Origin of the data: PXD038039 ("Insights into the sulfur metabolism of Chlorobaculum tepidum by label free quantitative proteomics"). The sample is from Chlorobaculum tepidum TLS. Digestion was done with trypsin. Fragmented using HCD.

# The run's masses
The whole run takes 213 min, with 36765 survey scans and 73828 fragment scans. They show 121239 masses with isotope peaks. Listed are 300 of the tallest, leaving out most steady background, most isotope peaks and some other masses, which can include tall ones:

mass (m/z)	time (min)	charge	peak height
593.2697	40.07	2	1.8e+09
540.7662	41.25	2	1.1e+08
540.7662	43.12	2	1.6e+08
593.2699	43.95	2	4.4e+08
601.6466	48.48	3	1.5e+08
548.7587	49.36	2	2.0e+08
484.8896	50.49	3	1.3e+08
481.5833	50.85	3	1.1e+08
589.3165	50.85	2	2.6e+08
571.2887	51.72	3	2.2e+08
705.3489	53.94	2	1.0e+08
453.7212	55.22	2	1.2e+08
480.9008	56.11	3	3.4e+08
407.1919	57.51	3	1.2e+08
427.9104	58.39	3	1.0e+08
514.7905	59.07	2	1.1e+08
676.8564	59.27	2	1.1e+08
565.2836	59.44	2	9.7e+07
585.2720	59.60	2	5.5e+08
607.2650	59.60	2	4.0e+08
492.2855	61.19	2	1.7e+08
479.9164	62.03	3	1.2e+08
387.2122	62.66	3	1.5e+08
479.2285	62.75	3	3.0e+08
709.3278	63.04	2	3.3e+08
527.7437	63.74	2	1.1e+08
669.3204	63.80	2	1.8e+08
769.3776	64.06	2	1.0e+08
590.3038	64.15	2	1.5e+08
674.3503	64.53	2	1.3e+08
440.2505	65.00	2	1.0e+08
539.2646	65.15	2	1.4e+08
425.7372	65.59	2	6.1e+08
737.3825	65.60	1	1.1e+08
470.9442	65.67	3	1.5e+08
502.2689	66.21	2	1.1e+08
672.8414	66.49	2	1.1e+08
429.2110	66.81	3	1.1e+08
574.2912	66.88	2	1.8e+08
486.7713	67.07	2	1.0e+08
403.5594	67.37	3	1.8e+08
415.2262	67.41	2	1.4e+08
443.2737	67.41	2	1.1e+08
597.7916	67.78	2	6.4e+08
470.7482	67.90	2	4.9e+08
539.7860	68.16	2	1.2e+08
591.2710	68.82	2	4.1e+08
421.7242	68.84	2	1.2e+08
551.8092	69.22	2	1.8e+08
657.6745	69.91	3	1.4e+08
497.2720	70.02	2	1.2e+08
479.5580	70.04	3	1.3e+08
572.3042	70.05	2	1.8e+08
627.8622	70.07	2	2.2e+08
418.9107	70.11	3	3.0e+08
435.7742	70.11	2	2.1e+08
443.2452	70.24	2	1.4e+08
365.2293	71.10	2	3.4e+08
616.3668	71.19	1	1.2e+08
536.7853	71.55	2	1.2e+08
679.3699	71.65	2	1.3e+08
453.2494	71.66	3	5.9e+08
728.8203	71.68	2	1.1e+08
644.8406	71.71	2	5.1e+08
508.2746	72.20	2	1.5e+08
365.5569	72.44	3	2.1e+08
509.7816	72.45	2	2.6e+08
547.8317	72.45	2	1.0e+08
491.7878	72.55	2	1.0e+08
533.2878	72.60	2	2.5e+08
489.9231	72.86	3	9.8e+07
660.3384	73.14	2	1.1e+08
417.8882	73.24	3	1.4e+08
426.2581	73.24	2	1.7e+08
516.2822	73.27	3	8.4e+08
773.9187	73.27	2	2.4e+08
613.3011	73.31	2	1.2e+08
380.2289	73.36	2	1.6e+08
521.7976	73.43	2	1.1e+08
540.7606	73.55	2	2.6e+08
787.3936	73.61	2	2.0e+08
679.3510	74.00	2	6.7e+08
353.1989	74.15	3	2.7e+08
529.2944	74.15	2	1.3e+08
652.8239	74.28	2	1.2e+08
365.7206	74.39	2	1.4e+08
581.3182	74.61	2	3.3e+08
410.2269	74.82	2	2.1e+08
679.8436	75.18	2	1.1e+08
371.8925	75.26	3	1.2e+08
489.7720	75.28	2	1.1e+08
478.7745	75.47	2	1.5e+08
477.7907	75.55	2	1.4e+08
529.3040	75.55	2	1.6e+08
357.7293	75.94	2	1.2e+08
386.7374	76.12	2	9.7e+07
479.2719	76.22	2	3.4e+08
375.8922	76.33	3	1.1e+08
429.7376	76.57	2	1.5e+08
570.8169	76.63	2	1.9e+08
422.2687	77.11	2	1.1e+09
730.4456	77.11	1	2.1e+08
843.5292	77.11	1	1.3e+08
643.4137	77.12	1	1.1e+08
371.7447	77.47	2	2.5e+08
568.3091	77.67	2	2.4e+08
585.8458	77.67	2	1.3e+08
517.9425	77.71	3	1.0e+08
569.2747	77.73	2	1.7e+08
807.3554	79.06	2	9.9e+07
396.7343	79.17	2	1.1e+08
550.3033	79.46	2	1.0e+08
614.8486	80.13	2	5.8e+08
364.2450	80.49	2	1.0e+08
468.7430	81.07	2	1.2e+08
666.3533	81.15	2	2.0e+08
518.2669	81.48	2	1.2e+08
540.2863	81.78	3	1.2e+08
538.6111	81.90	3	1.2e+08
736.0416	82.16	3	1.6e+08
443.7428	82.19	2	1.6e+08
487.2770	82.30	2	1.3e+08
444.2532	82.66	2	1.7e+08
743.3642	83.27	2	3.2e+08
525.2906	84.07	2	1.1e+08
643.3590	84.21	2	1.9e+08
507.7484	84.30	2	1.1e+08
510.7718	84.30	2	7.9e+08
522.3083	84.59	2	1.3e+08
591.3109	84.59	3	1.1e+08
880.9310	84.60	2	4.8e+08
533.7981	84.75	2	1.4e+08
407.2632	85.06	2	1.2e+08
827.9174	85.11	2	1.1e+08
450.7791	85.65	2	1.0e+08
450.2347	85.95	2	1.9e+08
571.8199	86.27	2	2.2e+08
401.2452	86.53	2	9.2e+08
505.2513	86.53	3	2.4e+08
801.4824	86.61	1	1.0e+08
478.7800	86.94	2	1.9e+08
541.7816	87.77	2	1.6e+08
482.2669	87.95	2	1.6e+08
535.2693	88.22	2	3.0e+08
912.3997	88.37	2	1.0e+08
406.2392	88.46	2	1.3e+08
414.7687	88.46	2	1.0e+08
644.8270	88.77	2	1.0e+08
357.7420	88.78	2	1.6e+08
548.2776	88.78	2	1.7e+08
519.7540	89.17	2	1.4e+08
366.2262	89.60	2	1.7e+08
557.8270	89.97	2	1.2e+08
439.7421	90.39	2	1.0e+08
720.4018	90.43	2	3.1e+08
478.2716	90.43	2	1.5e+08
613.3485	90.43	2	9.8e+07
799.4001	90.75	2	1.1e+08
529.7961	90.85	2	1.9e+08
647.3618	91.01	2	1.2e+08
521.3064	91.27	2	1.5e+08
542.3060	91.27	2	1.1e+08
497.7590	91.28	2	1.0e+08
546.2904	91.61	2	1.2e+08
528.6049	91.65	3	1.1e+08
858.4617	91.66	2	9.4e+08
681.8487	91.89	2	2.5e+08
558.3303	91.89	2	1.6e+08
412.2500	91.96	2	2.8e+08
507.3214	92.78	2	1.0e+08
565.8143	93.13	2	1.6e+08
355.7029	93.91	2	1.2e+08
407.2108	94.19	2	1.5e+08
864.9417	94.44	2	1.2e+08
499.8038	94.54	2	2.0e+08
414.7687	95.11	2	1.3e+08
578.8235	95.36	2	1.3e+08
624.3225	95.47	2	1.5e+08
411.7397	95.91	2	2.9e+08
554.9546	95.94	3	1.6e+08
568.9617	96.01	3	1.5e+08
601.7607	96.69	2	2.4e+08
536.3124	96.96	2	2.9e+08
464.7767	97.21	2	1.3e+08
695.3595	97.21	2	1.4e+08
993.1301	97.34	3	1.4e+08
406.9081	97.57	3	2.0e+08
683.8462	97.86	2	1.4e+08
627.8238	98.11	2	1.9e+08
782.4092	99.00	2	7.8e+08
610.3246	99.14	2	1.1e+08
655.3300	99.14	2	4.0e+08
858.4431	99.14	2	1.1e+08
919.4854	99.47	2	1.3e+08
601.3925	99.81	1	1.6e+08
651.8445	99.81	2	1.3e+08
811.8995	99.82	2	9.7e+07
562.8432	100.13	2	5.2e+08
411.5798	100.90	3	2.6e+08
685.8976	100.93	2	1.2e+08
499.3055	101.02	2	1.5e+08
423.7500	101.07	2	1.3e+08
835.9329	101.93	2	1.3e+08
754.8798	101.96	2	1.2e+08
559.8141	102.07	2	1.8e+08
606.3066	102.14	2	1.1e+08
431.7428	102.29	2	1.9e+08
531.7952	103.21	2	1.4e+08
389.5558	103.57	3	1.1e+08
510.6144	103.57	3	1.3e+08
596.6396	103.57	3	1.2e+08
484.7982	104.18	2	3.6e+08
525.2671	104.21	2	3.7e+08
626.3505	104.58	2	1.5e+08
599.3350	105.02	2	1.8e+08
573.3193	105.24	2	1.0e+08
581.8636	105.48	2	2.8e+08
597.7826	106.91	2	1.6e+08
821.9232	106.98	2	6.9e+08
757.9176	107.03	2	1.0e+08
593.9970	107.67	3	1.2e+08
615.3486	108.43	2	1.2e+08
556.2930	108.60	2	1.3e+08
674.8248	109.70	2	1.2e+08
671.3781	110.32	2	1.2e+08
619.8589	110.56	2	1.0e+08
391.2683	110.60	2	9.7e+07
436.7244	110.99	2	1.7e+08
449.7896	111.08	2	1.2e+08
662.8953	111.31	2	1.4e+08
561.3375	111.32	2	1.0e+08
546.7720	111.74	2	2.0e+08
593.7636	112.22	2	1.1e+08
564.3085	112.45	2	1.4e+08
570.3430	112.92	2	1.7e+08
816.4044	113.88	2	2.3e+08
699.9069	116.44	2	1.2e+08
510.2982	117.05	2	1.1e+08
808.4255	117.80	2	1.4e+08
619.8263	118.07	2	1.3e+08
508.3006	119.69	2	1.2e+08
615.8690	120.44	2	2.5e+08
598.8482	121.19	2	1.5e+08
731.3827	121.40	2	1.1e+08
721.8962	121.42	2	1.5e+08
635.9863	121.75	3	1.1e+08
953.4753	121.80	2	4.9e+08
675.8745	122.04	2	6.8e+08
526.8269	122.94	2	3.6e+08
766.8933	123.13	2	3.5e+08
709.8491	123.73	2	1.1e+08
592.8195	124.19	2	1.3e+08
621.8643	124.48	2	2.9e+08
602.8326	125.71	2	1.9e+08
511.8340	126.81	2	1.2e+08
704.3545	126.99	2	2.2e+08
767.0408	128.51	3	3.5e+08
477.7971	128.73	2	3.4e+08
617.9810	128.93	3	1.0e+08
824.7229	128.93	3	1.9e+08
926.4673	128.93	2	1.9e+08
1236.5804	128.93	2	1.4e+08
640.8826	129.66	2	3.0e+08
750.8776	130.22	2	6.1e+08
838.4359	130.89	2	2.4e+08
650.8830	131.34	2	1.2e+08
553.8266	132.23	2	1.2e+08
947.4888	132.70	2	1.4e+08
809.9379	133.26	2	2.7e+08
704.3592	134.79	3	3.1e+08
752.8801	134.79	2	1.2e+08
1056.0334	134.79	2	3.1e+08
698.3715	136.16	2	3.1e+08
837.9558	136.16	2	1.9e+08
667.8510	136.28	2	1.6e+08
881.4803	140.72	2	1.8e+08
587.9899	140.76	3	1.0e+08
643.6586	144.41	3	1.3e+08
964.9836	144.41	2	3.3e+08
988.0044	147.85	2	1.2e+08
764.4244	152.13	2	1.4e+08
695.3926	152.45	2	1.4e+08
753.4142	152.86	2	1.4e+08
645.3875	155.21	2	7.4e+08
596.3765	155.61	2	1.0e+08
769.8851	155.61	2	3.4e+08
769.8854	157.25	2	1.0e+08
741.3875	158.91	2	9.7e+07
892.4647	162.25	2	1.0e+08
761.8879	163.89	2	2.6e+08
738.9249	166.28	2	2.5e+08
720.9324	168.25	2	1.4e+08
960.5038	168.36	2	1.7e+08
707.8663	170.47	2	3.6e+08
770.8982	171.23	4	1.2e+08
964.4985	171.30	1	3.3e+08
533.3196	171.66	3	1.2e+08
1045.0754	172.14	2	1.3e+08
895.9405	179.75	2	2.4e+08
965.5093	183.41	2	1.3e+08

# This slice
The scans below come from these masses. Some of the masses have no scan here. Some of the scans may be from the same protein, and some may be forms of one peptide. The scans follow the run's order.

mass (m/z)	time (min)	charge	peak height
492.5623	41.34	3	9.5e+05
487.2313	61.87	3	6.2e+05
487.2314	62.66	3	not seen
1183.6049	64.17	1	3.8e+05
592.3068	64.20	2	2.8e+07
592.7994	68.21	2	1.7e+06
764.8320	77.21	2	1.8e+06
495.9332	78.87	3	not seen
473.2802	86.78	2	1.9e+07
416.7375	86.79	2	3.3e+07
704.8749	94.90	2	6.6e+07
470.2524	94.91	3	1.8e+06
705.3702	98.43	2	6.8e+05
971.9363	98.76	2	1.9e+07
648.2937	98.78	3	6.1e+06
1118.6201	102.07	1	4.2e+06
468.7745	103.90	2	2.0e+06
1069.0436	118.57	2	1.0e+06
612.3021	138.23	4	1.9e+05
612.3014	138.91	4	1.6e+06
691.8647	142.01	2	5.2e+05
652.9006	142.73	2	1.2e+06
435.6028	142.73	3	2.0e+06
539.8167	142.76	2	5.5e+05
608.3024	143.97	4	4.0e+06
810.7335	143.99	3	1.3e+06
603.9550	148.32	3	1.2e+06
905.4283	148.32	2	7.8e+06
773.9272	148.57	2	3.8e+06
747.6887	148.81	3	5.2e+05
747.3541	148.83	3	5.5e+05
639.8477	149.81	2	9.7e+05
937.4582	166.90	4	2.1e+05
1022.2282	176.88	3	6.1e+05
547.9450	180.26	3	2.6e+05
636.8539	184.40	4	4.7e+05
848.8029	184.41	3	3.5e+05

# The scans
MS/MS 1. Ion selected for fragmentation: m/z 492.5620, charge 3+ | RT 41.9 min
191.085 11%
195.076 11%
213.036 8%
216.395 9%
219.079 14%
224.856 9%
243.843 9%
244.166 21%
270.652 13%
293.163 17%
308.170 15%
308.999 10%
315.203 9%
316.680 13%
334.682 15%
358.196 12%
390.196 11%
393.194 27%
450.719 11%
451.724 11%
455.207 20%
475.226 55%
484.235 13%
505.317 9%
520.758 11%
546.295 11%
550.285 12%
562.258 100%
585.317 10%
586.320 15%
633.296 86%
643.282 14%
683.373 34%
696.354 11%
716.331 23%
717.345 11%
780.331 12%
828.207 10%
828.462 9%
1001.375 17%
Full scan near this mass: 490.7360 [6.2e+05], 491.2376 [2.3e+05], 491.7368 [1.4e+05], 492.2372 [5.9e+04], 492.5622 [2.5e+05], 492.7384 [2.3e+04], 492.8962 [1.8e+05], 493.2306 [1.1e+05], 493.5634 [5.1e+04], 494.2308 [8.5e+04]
Candidates: {"LGHM[Oxidation]IQM[Oxidation]ASGNER": "99%"}
Source protein: Riboflavin biosynthesis protein RibBA (ribBA, Q8KC35)
Fragment ions: 562.258 = y(5), 633.296 = y(6), 475.226 = y(4), 716.331 = y(7)-CH4SO, 455.207 = b(4), 308.170 = b(3), 219.079 = internal M[Oxidation]A, 780.331 = y(7), 550.285 = b(5)-H2O, 696.354 = b(6), 191.085 = internal M[Oxidation]A-CO

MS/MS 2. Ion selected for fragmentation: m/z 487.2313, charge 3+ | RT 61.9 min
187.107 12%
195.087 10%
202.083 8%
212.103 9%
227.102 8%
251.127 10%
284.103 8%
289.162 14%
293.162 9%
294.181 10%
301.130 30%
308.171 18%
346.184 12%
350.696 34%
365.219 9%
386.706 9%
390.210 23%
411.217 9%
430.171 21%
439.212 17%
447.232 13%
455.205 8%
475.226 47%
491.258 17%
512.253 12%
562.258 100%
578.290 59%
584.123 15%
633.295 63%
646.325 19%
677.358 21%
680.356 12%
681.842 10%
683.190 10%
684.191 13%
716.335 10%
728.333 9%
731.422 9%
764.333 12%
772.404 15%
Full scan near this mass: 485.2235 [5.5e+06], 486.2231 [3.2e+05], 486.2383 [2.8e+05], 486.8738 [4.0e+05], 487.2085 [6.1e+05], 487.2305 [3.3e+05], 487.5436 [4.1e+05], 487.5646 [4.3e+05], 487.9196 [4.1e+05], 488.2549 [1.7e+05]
Compared with scan 1, the neutral mass is about 15.99 Da lighter. Recurring here: that scan's b(3), y(4), y(5) and y(6). Shifted by that mass: scan 1's b(4) to 439.212, b(6) to 680.356.
Candidates: {"LGHMIQM[Oxidation]ASGNER": "90%", "LGHM[Oxidation]IQMASGNER": "5%"}
The peaks do not settle the modification site.
Source protein: Riboflavin biosynthesis protein RibBA (ribBA, Q8KC35)
Fragment ions, assuming the first: 562.258 = y(5), 633.295 = y(6), 475.226 = y(4), 308.171 = b(3), 439.212 = b(4), 680.356 = b(6), 716.335 = y(7)-CH4SO, 411.217 = a(4)
Further peaks fit a co-eluting peptide: YHEVDSSEM[Oxidation]AFK/3 at m/z 486.88, with 294.181 = y(2), 301.130 = b(2), 365.219 = y(3), 430.171 = b(3), 512.253 = y(4), 728.333 = y(6)

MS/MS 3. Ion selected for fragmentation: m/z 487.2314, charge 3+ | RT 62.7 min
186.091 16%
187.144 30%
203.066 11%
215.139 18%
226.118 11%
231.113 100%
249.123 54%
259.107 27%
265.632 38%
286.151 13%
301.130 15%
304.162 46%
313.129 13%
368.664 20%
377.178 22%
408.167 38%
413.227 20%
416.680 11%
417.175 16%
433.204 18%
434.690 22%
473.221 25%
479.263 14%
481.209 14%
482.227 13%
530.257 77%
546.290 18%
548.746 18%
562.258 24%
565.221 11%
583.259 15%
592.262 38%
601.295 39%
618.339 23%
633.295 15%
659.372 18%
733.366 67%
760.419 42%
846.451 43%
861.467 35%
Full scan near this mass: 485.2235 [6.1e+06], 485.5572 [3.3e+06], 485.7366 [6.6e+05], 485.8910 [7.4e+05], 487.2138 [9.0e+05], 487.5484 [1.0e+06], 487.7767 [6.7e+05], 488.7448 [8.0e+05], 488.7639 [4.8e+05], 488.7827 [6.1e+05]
Candidates: {"LGHMIQM[Oxidation]ASGNER": "60%", "LGHM[Oxidation]IQMASGNER": "30%"}
The peaks do not settle the modification site.
Source protein: Riboflavin biosynthesis protein RibBA (ribBA, Q8KC35)
Fragment ions, assuming the first: 304.162 = y(2), 562.258 = y(5), 633.295 = y(6), 286.151 = y(2)-H2O
Further peaks fit a co-eluting peptide: ITTINDVAK/2 at m/z 487.78, with 215.139 = b(2), 546.290 = y(5), 659.372 = y(6), 760.419 = y(7), 861.467 = y(8)

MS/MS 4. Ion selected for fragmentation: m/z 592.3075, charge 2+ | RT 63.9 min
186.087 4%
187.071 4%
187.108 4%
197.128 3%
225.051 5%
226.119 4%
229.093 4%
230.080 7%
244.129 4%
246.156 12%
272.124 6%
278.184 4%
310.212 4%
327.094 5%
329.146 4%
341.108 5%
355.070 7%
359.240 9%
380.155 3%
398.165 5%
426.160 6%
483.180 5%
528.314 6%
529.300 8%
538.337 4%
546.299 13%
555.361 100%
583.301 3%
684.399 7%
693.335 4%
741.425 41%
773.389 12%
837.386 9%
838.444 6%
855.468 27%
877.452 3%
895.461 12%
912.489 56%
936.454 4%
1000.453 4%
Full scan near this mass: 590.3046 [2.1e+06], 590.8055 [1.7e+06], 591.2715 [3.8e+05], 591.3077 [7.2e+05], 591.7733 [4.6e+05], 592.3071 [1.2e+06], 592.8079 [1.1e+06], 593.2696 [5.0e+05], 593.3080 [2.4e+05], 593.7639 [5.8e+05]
Candidates: {"GDVGNGEPVLAR": "99%"}
Source protein: Riboflavin biosynthesis protein RibBA (ribBA, Q8KC35)
Fragment ions: 555.361 = y(5), 912.489 = y(9), 741.425 = y(7), 855.468 = y(8), 246.156 = y(2), 895.461 = y(9)-NH3, 359.240 = y(3), 684.399 = y(6), 426.160 = b(5)-NH3, 272.124 = b(3), 838.444 = y(8)-NH3, 483.180 = b(6)-NH3, 398.165 = internal NGEP, 310.212 = internal PVL, 538.337 = y(5)-NH3, 229.093 = internal GNG, 244.129 = a(3), 329.146 = b(4), 187.071 = internal GE, 583.301 = precursor-H2O(2+), 197.128 = internal PV

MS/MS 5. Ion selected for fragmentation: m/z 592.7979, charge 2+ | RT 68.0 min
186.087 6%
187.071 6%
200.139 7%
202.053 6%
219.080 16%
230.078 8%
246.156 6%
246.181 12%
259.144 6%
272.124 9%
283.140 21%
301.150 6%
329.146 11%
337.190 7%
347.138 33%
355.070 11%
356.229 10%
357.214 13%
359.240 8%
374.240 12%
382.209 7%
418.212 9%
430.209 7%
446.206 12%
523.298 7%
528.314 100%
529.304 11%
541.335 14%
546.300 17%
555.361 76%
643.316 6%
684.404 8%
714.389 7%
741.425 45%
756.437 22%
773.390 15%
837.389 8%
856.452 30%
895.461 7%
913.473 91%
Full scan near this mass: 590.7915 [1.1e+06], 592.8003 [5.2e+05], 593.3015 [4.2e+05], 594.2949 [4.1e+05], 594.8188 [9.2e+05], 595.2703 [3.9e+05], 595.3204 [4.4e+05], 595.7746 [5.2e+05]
Compared with scan 4, the neutral mass is about 0.98 Da heavier. Shared peaks include scan 4's b(3), b(4), y(2), y(3), y(5), y(6) and y(7). Moved by the same mass: that scan's y(8) to 856.452, y(9) to 913.473.
Candidates: {"GDVGN[Deamidated]GEPVLAR": "99%"}
Source protein: Riboflavin biosynthesis protein RibBA (ribBA, Q8KC35)
Fragment ions: 913.473 = y(9), 555.361 = y(5), 741.425 = y(7), 856.452 = y(8), 329.146 = b(4), 272.124 = b(3), 684.404 = y(6), 359.240 = y(3), 230.078 = internal GN[Deamidated]G, 895.461 = y(9)-H2O, 246.156 = y(2), 187.071 = internal GE, 301.150 = a(4)

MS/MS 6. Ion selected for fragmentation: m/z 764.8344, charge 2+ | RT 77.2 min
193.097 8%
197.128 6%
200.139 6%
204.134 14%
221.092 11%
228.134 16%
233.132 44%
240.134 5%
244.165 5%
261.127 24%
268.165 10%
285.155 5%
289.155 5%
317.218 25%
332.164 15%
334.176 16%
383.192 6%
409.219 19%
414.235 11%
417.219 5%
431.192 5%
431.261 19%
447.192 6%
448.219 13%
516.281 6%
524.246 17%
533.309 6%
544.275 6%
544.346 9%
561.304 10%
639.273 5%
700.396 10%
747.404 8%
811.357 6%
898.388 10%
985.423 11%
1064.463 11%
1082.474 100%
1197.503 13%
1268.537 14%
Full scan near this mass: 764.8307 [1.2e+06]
Candidates: {"M[Oxidation]LADPSSTADDFSR": "99%"}
Source protein: Riboflavin biosynthesis protein RibBA (ribBA, Q8KC35)
Fragment ions: 1082.474 = y(10), 233.132 = a(2), 261.127 = b(2), 409.219 = y(3), 524.246 = y(4), 332.164 = b(3), 1268.537 = y(12), 1197.503 = y(11), 1064.463 = y(10)-H2O, 985.423 = y(9), 268.165 = b(3)-CH4SO, 898.388 = y(8), 447.192 = b(4), 197.128 = b(2)-CH4SO, 811.357 = y(7), 383.192 = b(4)-CH4SO, 639.273 = y(5)

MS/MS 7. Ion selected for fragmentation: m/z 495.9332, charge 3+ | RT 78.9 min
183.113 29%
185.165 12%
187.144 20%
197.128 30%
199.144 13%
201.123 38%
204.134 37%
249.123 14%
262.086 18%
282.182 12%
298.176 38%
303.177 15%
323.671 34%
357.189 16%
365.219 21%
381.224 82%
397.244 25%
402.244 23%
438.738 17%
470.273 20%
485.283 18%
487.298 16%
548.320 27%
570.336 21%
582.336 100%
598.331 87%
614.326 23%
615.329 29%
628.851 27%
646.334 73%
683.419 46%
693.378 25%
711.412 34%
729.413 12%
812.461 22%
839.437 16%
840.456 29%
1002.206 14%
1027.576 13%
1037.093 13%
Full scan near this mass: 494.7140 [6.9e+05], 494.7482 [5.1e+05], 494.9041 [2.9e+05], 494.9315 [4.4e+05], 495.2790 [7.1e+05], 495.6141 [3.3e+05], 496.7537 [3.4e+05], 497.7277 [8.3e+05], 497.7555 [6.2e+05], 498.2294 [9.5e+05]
Candidates: {"ARELQLEPM[Oxidation]VQR": "99%"}
Source protein: Riboflavin biosynthesis protein RibBA (ribBA, Q8KC35)
Fragment ions: 582.336 = y(5)-CH4SO, 598.331 = b(5), 646.334 = y(5), 683.419 = a(6), 323.671 = y(5)(2+), 711.412 = b(6), 840.456 = b(7), 402.244 = y(3), 812.461 = a(7), 570.336 = a(5), 470.273 = b(4), 485.283 = y(4)-CH4SO, 357.189 = b(3), 303.177 = y(2)

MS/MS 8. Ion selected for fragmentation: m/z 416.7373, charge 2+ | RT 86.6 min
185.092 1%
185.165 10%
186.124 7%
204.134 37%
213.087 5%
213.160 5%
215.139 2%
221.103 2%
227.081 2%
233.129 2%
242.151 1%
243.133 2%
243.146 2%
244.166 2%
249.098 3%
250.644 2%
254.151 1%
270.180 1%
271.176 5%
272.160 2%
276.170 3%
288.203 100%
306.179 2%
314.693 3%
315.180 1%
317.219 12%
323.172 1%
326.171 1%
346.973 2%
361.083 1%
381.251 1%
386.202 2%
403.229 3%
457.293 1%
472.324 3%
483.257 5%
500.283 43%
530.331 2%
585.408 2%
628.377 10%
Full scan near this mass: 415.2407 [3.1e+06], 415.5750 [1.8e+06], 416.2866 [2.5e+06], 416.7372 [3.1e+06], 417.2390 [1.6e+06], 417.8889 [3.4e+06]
Candidates: {"GFKPDLR": "95%"}
Source protein: Riboflavin biosynthesis protein RibBA (ribBA, Q8KC35)
Fragment ions: 288.203 = y(2), 500.283 = y(4), 628.377 = y(5), 271.176 = y(2)-NH3, 483.257 = y(4)-NH3, 213.087 = internal PD, 276.170 = internal FK, 314.693 = y(5)(2+), 403.229 = y(3), 306.179 = y(5)-NH3(2+), 386.202 = y(3)-NH3, 250.644 = y(4)(2+), 326.171 = internal PDL, 185.092 = internal PD-CO, 315.180 = b(3)-H2O

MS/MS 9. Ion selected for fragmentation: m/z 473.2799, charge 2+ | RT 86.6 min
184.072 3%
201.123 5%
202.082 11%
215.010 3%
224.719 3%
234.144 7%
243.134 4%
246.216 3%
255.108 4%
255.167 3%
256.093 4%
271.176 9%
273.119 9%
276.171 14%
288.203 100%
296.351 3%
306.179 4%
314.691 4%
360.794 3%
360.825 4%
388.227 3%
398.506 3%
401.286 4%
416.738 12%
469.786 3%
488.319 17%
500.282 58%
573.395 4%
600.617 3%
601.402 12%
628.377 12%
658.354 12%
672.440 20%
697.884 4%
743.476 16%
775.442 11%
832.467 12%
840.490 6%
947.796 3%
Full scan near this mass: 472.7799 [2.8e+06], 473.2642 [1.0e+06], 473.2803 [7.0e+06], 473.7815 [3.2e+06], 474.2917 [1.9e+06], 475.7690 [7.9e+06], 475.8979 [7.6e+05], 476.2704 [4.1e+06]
Relative to scan 8, the neutral mass is about 113.09 Da heavier. The two peak together, so the shorter may have broken off the longer in the ion source. Recurring here: scan 8's y(2), y(4), y(5) and y(5)(2+).
Candidates: {"LGFKPDLR": "99%"}
Source protein: Riboflavin biosynthesis protein RibBA (ribBA, Q8KC35)
Fragment ions: 288.203 = y(2), 500.282 = y(4), 276.171 = internal FK, 658.354 = b(6), 628.377 = y(5), 832.467 = y(7), 416.738 = y(7)(2+), 775.442 = y(6), 271.176 = y(2)-NH3, 314.691 = y(5)(2+), 306.179 = y(5)-NH3(2+), 388.227 = y(6)(2+)

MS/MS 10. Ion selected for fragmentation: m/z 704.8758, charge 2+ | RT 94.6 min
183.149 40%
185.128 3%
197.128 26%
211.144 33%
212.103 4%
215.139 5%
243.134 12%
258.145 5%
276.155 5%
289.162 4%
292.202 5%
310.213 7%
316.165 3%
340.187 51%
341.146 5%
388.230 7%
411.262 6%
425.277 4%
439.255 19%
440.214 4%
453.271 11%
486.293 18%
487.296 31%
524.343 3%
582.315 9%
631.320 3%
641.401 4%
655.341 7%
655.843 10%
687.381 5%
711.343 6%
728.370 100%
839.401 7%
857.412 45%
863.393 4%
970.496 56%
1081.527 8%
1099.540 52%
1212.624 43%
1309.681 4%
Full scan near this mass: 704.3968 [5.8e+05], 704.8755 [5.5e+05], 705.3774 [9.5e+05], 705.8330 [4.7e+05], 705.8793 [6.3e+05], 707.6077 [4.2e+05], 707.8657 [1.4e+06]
Candidates: {"VPLEIEPNEVNR": "99%"}
Source protein: Riboflavin biosynthesis protein RibBA (ribBA, Q8KC35)
Fragment ions: 728.370 = y(6), 970.496 = y(8), 1099.540 = y(9), 340.187 = internal PLE, 857.412 = y(7), 1212.624 = y(10), 183.149 = internal PL-CO, 211.144 = internal PL, 197.128 = b(2), 439.255 = b(4), 243.134 = internal LE, 453.271 = internal PLEI, 655.843 = y(11)(2+)+i, 582.315 = internal PLEIE, 1081.527 = y(9)-H2O, 388.230 = y(3), 310.213 = b(3), 839.401 = y(7)-H2O, 655.341 = y(11)(2+), 711.343 = y(6)-NH3, 411.262 = a(4), 341.146 = internal EPN, 215.139 = internal LE-CO, 292.202 = b(3)-H2O, 289.162 = y(2), 440.214 = internal PNEV, 1309.681 = y(11), 212.103 = internal PN, 631.320 = y(5)

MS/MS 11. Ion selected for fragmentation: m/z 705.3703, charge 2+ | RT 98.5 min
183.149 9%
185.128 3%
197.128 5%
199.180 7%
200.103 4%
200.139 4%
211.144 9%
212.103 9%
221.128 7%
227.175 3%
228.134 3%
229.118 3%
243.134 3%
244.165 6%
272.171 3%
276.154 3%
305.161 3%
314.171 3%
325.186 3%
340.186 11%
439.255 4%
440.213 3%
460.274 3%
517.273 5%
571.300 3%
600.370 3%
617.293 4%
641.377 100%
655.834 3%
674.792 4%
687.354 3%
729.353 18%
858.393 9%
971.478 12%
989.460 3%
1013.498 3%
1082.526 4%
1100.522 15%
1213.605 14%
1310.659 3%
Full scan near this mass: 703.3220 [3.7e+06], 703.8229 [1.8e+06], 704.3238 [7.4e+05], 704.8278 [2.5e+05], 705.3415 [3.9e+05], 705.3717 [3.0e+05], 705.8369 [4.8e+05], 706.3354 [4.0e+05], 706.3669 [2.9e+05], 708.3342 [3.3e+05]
Compared with scan 10, this peptide measures about 0.99 Da heavier. Recurring here: scan 10's b(2) and b(4). Moved by the same mass: scan 10's y(6) to 729.353, y(7) to 858.393, y(8) to 971.478, y(9) to 1100.522, y(10) to 1213.605.
Candidates: {"VPLEIEPN[Deamidated]EVNR": "95%"}
Source protein: Riboflavin biosynthesis protein RibBA (ribBA, Q8KC35)
Fragment ions: 729.353 = y(6), 1100.522 = y(9), 1213.605 = y(10), 971.478 = y(8), 340.186 = internal PLE, 858.393 = y(7), 517.273 = y(4), 197.128 = b(2), 439.255 = b(4), 655.834 = y(11)(2+), 1310.659 = y(11)

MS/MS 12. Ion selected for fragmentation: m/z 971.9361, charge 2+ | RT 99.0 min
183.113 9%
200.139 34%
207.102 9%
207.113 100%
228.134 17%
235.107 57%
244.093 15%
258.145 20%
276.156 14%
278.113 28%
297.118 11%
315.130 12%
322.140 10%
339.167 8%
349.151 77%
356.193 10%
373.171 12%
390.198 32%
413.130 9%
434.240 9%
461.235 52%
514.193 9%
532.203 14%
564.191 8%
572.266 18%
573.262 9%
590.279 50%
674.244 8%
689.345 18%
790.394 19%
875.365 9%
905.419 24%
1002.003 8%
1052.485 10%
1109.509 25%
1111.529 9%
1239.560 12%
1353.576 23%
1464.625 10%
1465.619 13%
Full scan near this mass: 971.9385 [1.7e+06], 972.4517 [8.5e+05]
Candidates: {"AYNLQDEGFDTVEANEK": "99%"}
Source protein: Riboflavin biosynthesis protein RibBA (ribBA, Q8KC35)
Fragment ions: 207.113 = a(2), 349.151 = b(3), 235.107 = b(2), 461.235 = y(4), 590.279 = y(5), 200.139 = internal NL-CO, 390.198 = y(3), 278.113 = internal YN, 1109.509 = y(10), 905.419 = y(8), 258.145 = y(2)-H2O, 790.394 = y(7), 572.266 = y(5)-H2O, 689.345 = y(6), 228.134 = internal NL, 244.093 = internal QD, 276.156 = y(2), 1465.619 = b(13)-NH3, 373.171 = y(3)-NH3, 315.130 = internal EAN, 297.118 = internal EAN-H2O, 1464.625 = b(13)-H2O, 356.193 = internal NLQ, 1052.485 = y(9), 573.262 = b(5)-NH3

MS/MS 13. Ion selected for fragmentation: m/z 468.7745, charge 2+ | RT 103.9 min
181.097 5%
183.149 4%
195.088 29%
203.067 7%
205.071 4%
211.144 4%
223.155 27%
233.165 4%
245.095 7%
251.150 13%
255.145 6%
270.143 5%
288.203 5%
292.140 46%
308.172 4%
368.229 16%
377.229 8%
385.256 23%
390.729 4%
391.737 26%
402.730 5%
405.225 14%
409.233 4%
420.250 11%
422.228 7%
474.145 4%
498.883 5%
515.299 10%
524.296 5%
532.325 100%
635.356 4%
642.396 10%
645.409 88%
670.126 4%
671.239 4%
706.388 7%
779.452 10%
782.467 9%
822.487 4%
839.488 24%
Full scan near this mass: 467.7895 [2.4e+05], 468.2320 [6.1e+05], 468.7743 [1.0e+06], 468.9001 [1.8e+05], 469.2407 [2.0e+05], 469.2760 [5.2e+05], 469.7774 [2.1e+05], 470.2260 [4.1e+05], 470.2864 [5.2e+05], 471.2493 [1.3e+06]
Candidates: {"PGHIFPLR": "99%"}
Source protein: Riboflavin biosynthesis protein RibBA (ribBA, Q8KC35)
Fragment ions: 532.325 = y(4), 645.409 = y(5), 292.140 = b(3), 195.088 = internal GH, 223.155 = internal HI-CO, 391.737 = y(6)(2+), 839.488 = y(7), 385.256 = y(3), 368.229 = y(3)-NH3, 405.225 = b(4), 251.150 = internal HI, 420.250 = y(7)(2+), 515.299 = y(4)-NH3, 782.467 = y(6), 377.229 = a(4), 288.203 = y(2), 183.149 = internal PL-CO, 308.172 = internal GHI, 211.144 = internal PL

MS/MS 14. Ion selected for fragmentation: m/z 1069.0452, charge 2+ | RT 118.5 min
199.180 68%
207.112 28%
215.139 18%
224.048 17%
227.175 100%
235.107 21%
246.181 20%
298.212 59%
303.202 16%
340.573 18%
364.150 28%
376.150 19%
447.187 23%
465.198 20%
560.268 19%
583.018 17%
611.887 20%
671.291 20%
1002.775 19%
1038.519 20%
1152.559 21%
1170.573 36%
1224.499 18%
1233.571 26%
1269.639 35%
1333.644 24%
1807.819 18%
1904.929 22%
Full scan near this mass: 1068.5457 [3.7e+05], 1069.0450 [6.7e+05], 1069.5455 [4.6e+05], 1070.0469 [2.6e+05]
Candidates: {"LIAYETIVDQQNHM[Oxidation]AFVK with an M+1 precursor": "60%"}
Source protein: Riboflavin biosynthesis protein RibBA (ribBA, Q8KC35), if the peptide is right
Fragment ions: 227.175 = b(2), 199.180 = a(2), 298.212 = b(3), 364.150 = internal AYE, 1233.571 = y(10), 246.181 = y(2), 465.198 = internal AYET

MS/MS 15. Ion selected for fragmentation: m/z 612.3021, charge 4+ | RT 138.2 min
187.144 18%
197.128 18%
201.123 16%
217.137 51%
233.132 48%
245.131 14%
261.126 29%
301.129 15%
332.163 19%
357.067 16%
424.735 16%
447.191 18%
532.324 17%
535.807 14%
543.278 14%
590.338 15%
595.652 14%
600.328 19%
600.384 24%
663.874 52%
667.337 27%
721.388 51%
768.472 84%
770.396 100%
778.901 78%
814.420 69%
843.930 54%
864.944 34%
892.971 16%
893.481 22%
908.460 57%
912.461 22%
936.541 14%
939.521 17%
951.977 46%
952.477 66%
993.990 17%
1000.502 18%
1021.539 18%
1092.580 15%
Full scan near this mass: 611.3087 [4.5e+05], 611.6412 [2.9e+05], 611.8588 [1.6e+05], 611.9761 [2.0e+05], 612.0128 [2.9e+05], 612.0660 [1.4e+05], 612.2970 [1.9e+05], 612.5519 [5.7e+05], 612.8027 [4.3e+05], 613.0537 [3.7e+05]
Relative to scan 6, this peptide measures about 917.53 Da heavier. Shared peaks include that scan's b(2), b(3) and b(4).
Candidates: {"M[Oxidation]LADPSSTADDFSRPGHIFPLR": "99%"}
Source protein: Riboflavin biosynthesis protein RibBA (ribBA, Q8KC35)
Fragment ions: 778.901 = y(13)(2+), 814.420 = y(14)(2+), 952.477 = y(17)(2+)+i, 908.460 = y(16)(2+), 663.874 = y(11)(2+), 721.388 = y(12)(2+), 233.132 = a(2), 951.977 = y(17)(2+), 864.944 = y(15)(2+), 261.126 = b(2), 667.337 = y(18)(3+), 332.163 = b(3), 197.128 = b(2)-CH4SO, 447.191 = b(4), 1000.502 = y(18)(2+), 532.324 = y(4), 590.338 = y(10)(2+), 936.541 = y(8), 543.278 = y(14)(3+)

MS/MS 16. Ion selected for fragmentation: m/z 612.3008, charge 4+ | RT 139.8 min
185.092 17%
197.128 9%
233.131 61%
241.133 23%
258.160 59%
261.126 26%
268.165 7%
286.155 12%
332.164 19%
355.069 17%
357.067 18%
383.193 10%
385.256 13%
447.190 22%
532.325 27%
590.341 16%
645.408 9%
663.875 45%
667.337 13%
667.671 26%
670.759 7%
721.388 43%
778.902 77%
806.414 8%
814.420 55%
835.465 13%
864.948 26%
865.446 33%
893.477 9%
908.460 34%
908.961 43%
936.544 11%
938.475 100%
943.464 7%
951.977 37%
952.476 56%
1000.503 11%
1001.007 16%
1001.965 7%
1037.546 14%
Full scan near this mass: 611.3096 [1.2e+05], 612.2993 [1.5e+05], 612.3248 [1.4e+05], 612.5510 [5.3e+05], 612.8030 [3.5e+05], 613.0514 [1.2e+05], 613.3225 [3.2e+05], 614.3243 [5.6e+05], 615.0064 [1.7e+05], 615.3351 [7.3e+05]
Same precursor as scan 15, but 2 min later. Shared peaks include that scan's y(12)(2+), y(13)(2+), y(14)(2+), y(15)(2+), y(16)(2+), y(17)(2+), y(18)(2+) and y(18)(3+).
Candidates: {"M[Oxidation]LADPSSTADDFSRPGHIFPLR": "99%"}
Source protein: Riboflavin biosynthesis protein RibBA (ribBA, Q8KC35)
Fragment ions: 778.902 = y(13)(2+), 233.131 = a(2), 952.476 = y(17)(2+)+i, 814.420 = y(14)(2+), 663.875 = y(11)(2+), 721.388 = y(12)(2+), 908.961 = y(16)(2+)+i, 951.977 = y(17)(2+), 908.460 = y(16)(2+), 865.446 = y(15)(2+)+i, 532.325 = y(4), 667.671 = y(18)(3+)+i, 864.948 = y(15)(2+), 261.126 = b(2), 447.190 = b(4), 332.164 = b(3), 185.092 = internal PS, 590.341 = y(10)(2+), 1001.007 = y(18)(2+)+i, 385.256 = y(3), 667.337 = y(18)(3+), 1000.503 = y(18)(2+), 936.544 = y(8), 383.193 = b(4)-CH4SO, 197.128 = b(2)-CH4SO, 645.408 = y(5), 943.464 = y(17)-NH3(2+), 268.165 = b(3)-CH4SO

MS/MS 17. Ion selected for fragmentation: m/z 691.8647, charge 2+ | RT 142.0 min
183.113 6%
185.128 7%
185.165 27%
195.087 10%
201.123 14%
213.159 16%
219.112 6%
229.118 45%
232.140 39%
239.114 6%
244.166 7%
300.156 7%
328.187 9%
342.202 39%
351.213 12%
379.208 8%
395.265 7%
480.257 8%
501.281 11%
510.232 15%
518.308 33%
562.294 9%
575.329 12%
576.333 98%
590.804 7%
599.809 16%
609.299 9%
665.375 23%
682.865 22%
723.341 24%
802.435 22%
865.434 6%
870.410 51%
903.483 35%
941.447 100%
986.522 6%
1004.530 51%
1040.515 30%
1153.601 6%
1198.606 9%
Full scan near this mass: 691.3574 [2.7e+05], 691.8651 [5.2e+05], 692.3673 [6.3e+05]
Candidates: {"LDLVAFNVYDGR with an M+1 precursor": "90%"}
Source protein: Coenzyme A biosynthesis bifunctional protein CoaBC (dfp, Q8KFW3)
Fragment ions: 941.447 = y(8), 870.410 = y(7), 229.118 = b(2), 232.140 = y(2), 342.202 = b(3), 1040.515 = y(9), 185.165 = internal LV-CO, 723.341 = y(6), 213.159 = internal LV, 510.232 = y(4), 201.123 = a(2), 328.187 = internal DLV, 609.299 = y(5), 219.112 = internal AF, 1153.601 = y(10)

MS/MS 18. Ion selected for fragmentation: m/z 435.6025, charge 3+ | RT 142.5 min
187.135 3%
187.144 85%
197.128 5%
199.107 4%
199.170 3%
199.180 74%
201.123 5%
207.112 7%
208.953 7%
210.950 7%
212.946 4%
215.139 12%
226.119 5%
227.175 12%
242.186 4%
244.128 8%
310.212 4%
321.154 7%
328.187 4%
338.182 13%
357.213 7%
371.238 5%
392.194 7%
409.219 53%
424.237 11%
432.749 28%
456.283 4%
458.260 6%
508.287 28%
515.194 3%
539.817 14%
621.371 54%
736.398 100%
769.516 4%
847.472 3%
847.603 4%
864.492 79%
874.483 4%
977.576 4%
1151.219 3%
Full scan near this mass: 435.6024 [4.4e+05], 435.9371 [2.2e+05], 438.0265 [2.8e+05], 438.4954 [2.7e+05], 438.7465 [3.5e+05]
Candidates: {"LITIKDLVAYR": "99%"}
Source protein: Riboflavin biosynthesis protein RibBA (ribBA, Q8KC35)
Fragment ions: 736.398 = y(6), 187.144 = internal IT-CO, 864.492 = y(7), 199.180 = a(2), 621.371 = y(5), 409.219 = y(3), 508.287 = y(4), 432.749 = y(7)(2+), 539.817 = y(9)(2+), 338.182 = y(2), 227.175 = b(2), 215.139 = internal IT, 424.237 = y(7)-NH3(2+), 244.128 = internal KD, 321.154 = y(2)-NH3, 357.213 = internal IKD, 392.194 = y(3)-NH3, 458.260 = internal TIKD, 197.128 = internal IT-H2O, 977.576 = y(8), 328.187 = internal DLV, 310.212 = b(3)-H2O, 242.186 = internal IK, 456.283 = internal KDLV, 847.472 = y(7)-NH3

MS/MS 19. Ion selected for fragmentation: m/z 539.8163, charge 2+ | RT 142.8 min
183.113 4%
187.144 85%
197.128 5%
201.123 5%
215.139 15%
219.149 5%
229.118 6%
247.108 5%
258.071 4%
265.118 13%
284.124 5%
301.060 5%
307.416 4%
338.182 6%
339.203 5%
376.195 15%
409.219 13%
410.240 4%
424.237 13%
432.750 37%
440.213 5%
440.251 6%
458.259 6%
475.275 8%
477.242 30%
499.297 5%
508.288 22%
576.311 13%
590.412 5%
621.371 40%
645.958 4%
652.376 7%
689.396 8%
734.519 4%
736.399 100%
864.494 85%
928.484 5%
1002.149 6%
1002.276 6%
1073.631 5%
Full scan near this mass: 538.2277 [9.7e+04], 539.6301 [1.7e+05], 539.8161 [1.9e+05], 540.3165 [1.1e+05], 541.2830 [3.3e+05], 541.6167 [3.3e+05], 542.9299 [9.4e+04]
Against scan 18, this peptide measures about 226.17 Da lighter. The two peak together, so the shorter may have broken off the longer in the ion source. Shared peaks include scan 18's y(2), y(3), y(4), y(5), y(6), y(7) and y(7)(2+).
Candidates: {"TIKDLVAYR": "99%"}
Source protein: Riboflavin biosynthesis protein RibBA (ribBA, Q8KC35)
Fragment ions: 736.399 = y(6), 864.494 = y(7), 187.144 = a(2), 621.371 = y(5), 432.750 = y(7)(2+), 508.288 = y(4), 215.139 = b(2), 424.237 = y(7)-NH3(2+), 409.219 = y(3), 229.118 = internal DL, 338.182 = y(2), 440.251 = b(4)-H2O, 458.259 = b(4), 201.123 = internal DL-CO, 197.128 = b(2)-H2O

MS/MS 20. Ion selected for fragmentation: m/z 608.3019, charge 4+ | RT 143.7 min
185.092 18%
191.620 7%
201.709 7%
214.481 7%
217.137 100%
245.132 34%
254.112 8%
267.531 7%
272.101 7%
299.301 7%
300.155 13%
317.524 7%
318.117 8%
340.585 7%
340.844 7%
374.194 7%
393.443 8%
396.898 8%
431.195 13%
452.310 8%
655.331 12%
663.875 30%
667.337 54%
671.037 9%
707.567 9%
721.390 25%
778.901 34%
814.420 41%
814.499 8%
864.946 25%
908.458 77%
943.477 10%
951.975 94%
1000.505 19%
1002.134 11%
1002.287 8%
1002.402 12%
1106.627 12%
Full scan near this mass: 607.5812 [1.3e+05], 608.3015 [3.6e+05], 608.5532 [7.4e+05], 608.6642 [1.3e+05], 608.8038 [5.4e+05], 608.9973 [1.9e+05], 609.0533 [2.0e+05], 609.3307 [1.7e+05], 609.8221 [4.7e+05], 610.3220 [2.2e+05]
Relative to scan 16, this peptide measures about 16.00 Da lighter. The peaks in common include scan 16's y(12)(2+), y(13)(2+), y(14)(2+), y(15)(2+), y(16)(2+), y(17)(2+), y(18)(2+) and y(18)(3+). Shifted by that mass: that scan's b(2) to 245.132, b(4) to 431.195.
Candidates: {"MLADPSSTADDFSRPGHIFPLR": "90%"}
Source protein: Riboflavin biosynthesis protein RibBA (ribBA, Q8KC35)
Fragment ions: 217.137 = a(2), 951.975 = y(17)(2+), 908.458 = y(16)(2+), 667.337 = y(18)(3+), 814.420 = y(14)(2+), 245.132 = b(2), 778.901 = y(13)(2+), 663.875 = y(11)(2+), 864.946 = y(15)(2+), 721.390 = y(12)(2+), 1000.505 = y(18)(2+), 185.092 = internal PS, 431.195 = b(4), 300.155 = internal LAD

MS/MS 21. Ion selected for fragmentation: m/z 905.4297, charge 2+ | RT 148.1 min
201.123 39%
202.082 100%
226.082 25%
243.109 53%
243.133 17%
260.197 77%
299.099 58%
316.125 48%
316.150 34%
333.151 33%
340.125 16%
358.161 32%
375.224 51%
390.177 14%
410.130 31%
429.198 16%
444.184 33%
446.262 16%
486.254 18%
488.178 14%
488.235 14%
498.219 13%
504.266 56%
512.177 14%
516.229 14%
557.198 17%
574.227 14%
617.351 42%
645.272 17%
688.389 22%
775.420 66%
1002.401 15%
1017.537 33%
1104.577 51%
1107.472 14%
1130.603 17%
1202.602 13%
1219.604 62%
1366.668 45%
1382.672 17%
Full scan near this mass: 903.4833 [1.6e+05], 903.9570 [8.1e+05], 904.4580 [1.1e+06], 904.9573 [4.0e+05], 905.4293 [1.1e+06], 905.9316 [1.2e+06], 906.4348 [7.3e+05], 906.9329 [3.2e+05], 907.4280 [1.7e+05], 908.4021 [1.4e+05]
Candidates: {"SNNQFDSIESAIEDIK": "99%"}
Source protein: Riboflavin biosynthesis protein RibBA (ribBA, Q8KC35)
Fragment ions: 202.082 = b(2), 260.197 = y(2), 775.420 = y(7), 1219.604 = y(11), 299.099 = b(3)-NH3, 504.266 = y(4), 243.109 = internal NQ, 1104.577 = y(10), 375.224 = y(3), 316.125 = b(3), 1366.668 = y(12), 617.351 = y(5), 201.123 = internal SI, 316.150 = internal DSI, 1017.537 = y(9), 444.184 = b(4), 358.161 = internal IED, 688.389 = y(6), 486.254 = y(4)-H2O, 243.133 = internal IE, 429.198 = internal AIED, 574.227 = b(5)-NH3, 390.177 = internal NQF

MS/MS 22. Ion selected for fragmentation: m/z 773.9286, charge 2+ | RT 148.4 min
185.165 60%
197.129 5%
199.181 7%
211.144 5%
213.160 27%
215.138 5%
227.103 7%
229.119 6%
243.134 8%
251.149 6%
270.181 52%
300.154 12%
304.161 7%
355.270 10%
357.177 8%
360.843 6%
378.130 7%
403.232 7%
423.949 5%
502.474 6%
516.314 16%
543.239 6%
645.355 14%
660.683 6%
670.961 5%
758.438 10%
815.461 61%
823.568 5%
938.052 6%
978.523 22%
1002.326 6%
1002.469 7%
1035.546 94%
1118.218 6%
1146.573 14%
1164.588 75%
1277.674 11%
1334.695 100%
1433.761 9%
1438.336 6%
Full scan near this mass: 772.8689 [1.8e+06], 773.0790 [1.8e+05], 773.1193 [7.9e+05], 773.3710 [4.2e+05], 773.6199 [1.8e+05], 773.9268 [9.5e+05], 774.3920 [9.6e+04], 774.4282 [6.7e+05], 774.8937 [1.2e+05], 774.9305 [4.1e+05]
Candidates: {"IVGLEGYGLEIVER": "99%"}
Source protein: Riboflavin biosynthesis protein RibBA (ribBA, Q8KC35)
Fragment ions: 1334.695 = y(12), 1035.546 = y(9), 1164.588 = y(10), 815.461 = y(7), 185.165 = a(2), 270.181 = b(3), 213.160 = b(2), 978.523 = y(8), 516.314 = y(4), 1146.573 = y(10)-H2O, 645.355 = y(5), 300.154 = internal GLE, 1277.674 = y(11), 758.438 = y(6), 1433.761 = y(13), 357.177 = internal GLEG, 243.134 = internal LE, 304.161 = y(2), 403.232 = y(3), 229.119 = internal VE, 215.138 = internal LE-CO

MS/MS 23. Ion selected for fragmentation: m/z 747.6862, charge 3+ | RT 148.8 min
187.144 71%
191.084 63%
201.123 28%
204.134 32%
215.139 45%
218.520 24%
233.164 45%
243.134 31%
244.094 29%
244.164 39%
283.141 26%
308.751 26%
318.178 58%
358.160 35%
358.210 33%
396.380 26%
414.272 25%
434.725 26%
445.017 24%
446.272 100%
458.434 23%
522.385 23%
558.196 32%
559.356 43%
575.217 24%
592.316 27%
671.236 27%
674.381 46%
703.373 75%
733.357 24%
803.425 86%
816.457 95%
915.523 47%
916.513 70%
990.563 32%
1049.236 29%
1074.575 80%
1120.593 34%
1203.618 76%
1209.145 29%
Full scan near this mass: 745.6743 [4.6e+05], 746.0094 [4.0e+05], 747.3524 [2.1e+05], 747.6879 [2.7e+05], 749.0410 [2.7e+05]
Candidates: {"MSNNQFDSIESAIEDIKNGK with an M+1 precursor": "90%"}
Source protein: Riboflavin biosynthesis protein RibBA (ribBA, Q8KC35)
Fragment ions: 446.272 = y(4), 803.425 = y(7), 1074.575 = y(10), 1203.618 = y(11), 916.513 = y(8), 191.084 = a(2), 318.178 = y(3), 674.381 = y(6), 215.139 = internal IE-CO, 559.356 = y(5), 358.160 = internal IED, 204.134 = y(2), 558.196 = b(5)-NH3, 243.134 = internal IE, 201.123 = internal SI, 575.217 = b(5)

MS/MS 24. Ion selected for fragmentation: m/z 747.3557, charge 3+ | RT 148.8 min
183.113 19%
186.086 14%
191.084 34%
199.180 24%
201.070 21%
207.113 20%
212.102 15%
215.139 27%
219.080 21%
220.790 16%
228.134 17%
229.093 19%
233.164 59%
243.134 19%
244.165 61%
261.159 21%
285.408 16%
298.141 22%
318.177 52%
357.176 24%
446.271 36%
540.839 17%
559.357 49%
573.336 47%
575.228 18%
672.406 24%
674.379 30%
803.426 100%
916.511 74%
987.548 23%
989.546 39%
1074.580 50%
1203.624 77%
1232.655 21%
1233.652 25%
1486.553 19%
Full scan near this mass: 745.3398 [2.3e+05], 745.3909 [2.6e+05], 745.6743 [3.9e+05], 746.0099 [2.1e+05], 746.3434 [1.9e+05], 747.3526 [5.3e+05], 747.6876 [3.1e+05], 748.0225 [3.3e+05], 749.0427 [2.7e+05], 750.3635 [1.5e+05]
Candidates: {"MSNNQFDSIESAIEDIKNGK": "99%"}
Source protein: Riboflavin biosynthesis protein RibBA (ribBA, Q8KC35)
Fragment ions: 803.426 = y(7), 1203.624 = y(11), 916.511 = y(8), 318.177 = y(3), 1074.580 = y(10), 559.357 = y(5), 446.271 = y(4), 191.084 = a(2), 674.379 = y(6), 215.139 = internal IE-CO, 987.548 = y(9), 219.080 = b(2), 201.070 = b(2)-H2O, 243.134 = internal IE, 229.093 = internal NN, 575.228 = b(5)

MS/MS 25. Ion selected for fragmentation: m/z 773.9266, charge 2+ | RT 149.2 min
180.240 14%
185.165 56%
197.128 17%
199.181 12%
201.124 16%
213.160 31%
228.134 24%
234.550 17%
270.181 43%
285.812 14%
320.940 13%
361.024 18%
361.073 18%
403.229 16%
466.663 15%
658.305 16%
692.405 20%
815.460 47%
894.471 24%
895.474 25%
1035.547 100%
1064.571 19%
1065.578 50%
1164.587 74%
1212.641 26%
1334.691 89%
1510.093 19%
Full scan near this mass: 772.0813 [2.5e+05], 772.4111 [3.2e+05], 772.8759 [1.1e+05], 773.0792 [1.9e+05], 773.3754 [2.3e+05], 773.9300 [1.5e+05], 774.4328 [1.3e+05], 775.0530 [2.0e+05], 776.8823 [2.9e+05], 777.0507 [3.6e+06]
Same precursor as scan 22. The peaks in common include scan 22's b(2), b(3), y(3), y(7), y(9), y(10) and y(12).
Candidates: {"IVGLEGYGLEIVER": "90%"}
Source protein: Riboflavin biosynthesis protein RibBA (ribBA, Q8KC35)
Fragment ions: 1035.547 = y(9), 1334.691 = y(12), 1164.587 = y(10), 185.165 = a(2), 815.460 = y(7), 270.181 = b(3), 213.160 = b(2), 403.229 = y(3)

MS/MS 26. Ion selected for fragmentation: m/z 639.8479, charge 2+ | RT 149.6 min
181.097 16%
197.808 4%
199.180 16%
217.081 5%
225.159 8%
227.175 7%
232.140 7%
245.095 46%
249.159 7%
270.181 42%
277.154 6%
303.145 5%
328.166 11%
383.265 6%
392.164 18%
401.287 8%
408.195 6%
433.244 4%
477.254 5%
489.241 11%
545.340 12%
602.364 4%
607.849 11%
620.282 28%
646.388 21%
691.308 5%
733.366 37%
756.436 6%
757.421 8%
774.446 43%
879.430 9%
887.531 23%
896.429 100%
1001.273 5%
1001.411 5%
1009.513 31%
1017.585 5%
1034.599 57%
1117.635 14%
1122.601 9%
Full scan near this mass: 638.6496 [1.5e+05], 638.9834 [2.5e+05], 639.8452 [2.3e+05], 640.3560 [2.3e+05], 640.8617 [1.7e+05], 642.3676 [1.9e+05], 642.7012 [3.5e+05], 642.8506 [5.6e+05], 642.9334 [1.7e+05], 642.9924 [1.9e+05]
Candidates: {"GVLIYLMQEGR": "99%"}
Source protein: Riboflavin biosynthesis protein RibBA (ribBA, Q8KC35)
Fragment ions: 896.429 = y(7), 270.181 = b(3), 733.366 = y(6), 1009.513 = y(8), 620.282 = y(5), 199.180 = internal LI-CO, 489.241 = y(4), 1122.601 = y(9), 232.140 = y(2), 249.159 = internal IY-CO, 227.175 = internal LI, 408.195 = internal YLM, 277.154 = internal IY, 383.265 = b(4)

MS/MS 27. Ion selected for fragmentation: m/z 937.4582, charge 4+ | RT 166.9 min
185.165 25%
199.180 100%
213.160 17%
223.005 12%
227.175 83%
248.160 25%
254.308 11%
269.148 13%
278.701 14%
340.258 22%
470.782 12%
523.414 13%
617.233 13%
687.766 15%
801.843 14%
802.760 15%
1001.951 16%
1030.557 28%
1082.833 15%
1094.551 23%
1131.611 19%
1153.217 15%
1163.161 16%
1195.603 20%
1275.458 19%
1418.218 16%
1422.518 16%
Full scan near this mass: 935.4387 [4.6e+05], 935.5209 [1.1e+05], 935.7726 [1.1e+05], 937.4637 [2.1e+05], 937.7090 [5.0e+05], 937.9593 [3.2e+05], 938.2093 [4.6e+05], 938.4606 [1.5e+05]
Candidates: {"LIIVVDDEDREDEGDFIAAAEHVTPEM[Oxidation]VNFITK": "60%"}
Source protein: Riboflavin biosynthesis protein RibBA (ribBA, Q8KC35), if the peptide is right
Fragment ions: 199.180 = a(2), 227.175 = b(2), 1030.557 = y(9)-CH4SO, 185.165 = internal IV-CO, 248.160 = y(2), 1094.551 = y(9), 340.258 = b(3), 1195.603 = y(10), 213.160 = internal IV

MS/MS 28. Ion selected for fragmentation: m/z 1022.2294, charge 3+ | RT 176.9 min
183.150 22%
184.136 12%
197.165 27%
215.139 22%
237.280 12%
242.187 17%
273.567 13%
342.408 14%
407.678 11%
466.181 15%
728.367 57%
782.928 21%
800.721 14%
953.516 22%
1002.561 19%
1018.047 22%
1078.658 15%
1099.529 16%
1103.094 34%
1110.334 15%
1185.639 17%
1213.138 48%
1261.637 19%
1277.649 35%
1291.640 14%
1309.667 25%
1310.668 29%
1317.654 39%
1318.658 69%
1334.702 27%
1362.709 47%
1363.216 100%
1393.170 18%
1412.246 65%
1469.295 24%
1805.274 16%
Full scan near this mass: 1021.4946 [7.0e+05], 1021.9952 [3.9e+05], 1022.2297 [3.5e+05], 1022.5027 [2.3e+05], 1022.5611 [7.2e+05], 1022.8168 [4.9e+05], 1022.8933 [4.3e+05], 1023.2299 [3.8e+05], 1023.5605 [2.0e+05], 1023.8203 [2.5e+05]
Relative to scan 10, this peptide measures about 1655.93 Da heavier. The peaks in common include that scan's y(6), y(9) and y(11).
Candidates: {"KIVGLEGYGLEIVERVPLEIEPNEVNR": "90%"}
Source protein: Riboflavin biosynthesis protein RibBA (ribBA, Q8KC35)
Fragment ions: 1363.216 = y(24)(2+)+i, 1412.246 = y(25)(2+), 728.367 = y(6), 1213.138 = y(21)(2+), 1362.709 = y(24)(2+), 1277.649 = y(22)(2+), 1103.094 = y(19)(2+), 1310.668 = y(11)+i, 1309.667 = y(11), 1018.047 = y(17)(2+), 953.516 = y(16)(2+), 782.928 = y(13)(2+), 242.187 = b(2), 1099.529 = y(9), 1291.640 = y(11)-H2O

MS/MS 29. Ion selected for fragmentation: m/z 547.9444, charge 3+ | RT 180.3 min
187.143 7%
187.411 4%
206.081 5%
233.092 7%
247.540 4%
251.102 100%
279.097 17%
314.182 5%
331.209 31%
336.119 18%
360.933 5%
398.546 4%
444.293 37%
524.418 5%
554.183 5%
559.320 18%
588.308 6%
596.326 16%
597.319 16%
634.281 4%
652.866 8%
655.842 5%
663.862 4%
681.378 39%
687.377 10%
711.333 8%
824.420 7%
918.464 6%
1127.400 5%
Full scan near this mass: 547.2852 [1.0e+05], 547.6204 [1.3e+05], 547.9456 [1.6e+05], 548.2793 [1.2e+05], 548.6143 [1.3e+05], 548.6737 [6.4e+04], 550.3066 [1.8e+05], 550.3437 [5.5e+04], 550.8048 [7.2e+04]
Candidates: {"DYGIGAQILQDLGVR with an aluminium ion in place of three protons (+23.958 Da); the site is not settled": "90%"}
Source protein: Riboflavin biosynthesis protein RibBA (ribBA, Q8KC35)
Fragment ions: 251.102 = a(2), 444.293 = y(4), 331.209 = y(3), 336.119 = b(3), 279.097 = b(2), 597.319 = y(11)(2+), 711.333 = y(6), 824.420 = y(7), 588.308 = y(11)-H2O(2+), 314.182 = y(3)-NH3

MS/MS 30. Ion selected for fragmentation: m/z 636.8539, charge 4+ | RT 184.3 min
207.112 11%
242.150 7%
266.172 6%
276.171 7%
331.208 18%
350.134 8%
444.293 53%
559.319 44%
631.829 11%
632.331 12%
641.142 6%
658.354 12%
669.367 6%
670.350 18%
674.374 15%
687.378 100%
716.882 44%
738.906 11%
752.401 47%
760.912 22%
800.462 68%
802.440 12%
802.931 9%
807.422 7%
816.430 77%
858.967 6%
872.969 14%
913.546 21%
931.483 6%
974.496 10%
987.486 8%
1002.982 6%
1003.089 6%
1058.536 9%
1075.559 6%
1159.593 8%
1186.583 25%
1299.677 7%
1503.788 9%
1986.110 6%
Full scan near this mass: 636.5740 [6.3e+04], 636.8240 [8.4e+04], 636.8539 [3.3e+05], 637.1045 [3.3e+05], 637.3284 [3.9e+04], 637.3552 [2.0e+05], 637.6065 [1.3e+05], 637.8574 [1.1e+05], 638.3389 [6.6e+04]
Candidates: {"LGFKPDLRDYGIGAQILQDLGVR": "90%"}
Source protein: Riboflavin biosynthesis protein RibBA (ribBA, Q8KC35)
Fragment ions: 687.378 = y(6), 816.430 = b(15)(2+), 800.462 = y(7), 444.293 = y(4), 752.401 = b(14)(2+), 716.882 = b(13)(2+), 559.319 = y(5), 913.546 = y(8), 670.350 = y(6)-NH3, 331.208 = y(3), 872.969 = b(16)(2+), 632.331 = b(11)(2+)+i, 658.354 = b(6), 631.829 = b(11)(2+), 1503.788 = b(14), 276.171 = internal FK, 807.422 = b(15)-H2O(2+), 242.150 = internal QI, 669.367 = y(6)-H2O

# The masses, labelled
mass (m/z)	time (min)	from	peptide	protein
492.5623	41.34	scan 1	LGHM[Oxidation]IQM[Oxidation]ASGNER	ribBA
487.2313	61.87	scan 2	LGHMIQM[Oxidation]ASGNER (site uncertain)	ribBA
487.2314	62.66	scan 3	LGHMIQM[Oxidation]ASGNER (site uncertain)	ribBA
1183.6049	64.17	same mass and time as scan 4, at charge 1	GDVGNGEPVLAR	ribBA
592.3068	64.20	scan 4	GDVGNGEPVLAR	ribBA
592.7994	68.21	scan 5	GDVGN[Deamidated]GEPVLAR	ribBA
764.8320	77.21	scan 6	M[Oxidation]LADPSSTADDFSR	ribBA
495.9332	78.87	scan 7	ARELQLEPM[Oxidation]VQR	ribBA
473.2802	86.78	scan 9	LGFKPDLR	ribBA
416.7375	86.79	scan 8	GFKPDLR	ribBA
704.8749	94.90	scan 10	VPLEIEPNEVNR	ribBA
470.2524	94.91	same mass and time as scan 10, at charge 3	VPLEIEPNEVNR	ribBA
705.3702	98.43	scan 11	VPLEIEPN[Deamidated]EVNR	ribBA
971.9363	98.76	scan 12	AYNLQDEGFDTVEANEK	ribBA
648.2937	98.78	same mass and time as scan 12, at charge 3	AYNLQDEGFDTVEANEK	ribBA
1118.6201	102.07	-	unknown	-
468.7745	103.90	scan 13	PGHIFPLR	ribBA
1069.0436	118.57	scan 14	LIAYETIVDQQNHM[Oxidation]AFVK with an M+1 precursor (uncertain)	ribBA, if the peptide is right
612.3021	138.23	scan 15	M[Oxidation]LADPSSTADDFSRPGHIFPLR	ribBA
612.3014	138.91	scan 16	M[Oxidation]LADPSSTADDFSRPGHIFPLR	ribBA
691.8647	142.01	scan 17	LDLVAFNVYDGR with an M+1 precursor	dfp
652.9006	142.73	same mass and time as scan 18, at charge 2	LITIKDLVAYR	ribBA
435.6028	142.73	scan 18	LITIKDLVAYR	ribBA
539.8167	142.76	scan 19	TIKDLVAYR	ribBA
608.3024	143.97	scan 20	MLADPSSTADDFSRPGHIFPLR	ribBA
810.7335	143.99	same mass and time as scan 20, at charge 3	MLADPSSTADDFSRPGHIFPLR	ribBA
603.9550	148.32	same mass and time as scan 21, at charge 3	SNNQFDSIESAIEDIK	ribBA
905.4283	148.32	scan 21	SNNQFDSIESAIEDIK	ribBA
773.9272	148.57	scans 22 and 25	IVGLEGYGLEIVER	ribBA
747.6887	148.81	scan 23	MSNNQFDSIESAIEDIKNGK with an M+1 precursor	ribBA
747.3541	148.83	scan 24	MSNNQFDSIESAIEDIKNGK	ribBA
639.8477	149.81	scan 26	GVLIYLMQEGR	ribBA
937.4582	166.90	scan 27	LIIVVDDEDREDEGDFIAAAEHVTPEM[Oxidation]VNFITK (uncertain)	ribBA, if the peptide is right
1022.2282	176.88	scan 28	KIVGLEGYGLEIVERVPLEIEPNEVNR	ribBA
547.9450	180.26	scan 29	DYGIGAQILQDLGVR plus an aluminium ion in place of three protons (+23.958 Da), site not determined	ribBA
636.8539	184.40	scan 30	LGFKPDLRDYGIGAQILQDLGVR	ribBA
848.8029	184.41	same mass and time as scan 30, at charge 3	LGFKPDLRDYGIGAQILQDLGVR	ribBA

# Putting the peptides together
- Scans 1, 2, 3, 4, 5, 6, 7, 8, 9, 10, 11, 12, 13, 15, 16, 18, 19, 20, 21, 22, 23, 24, 25, 26, 28, 29 and 30: 19 peptides of Riboflavin biosynthesis protein RibBA (ribBA, Q8KC35). These scans cover residues 2-21, 69-80, 115-136, 194-204, 246-257, 292-302, 312-351, 362-388 and 398-410 of its 427 residues. Scans 14 and 27 may belong here too.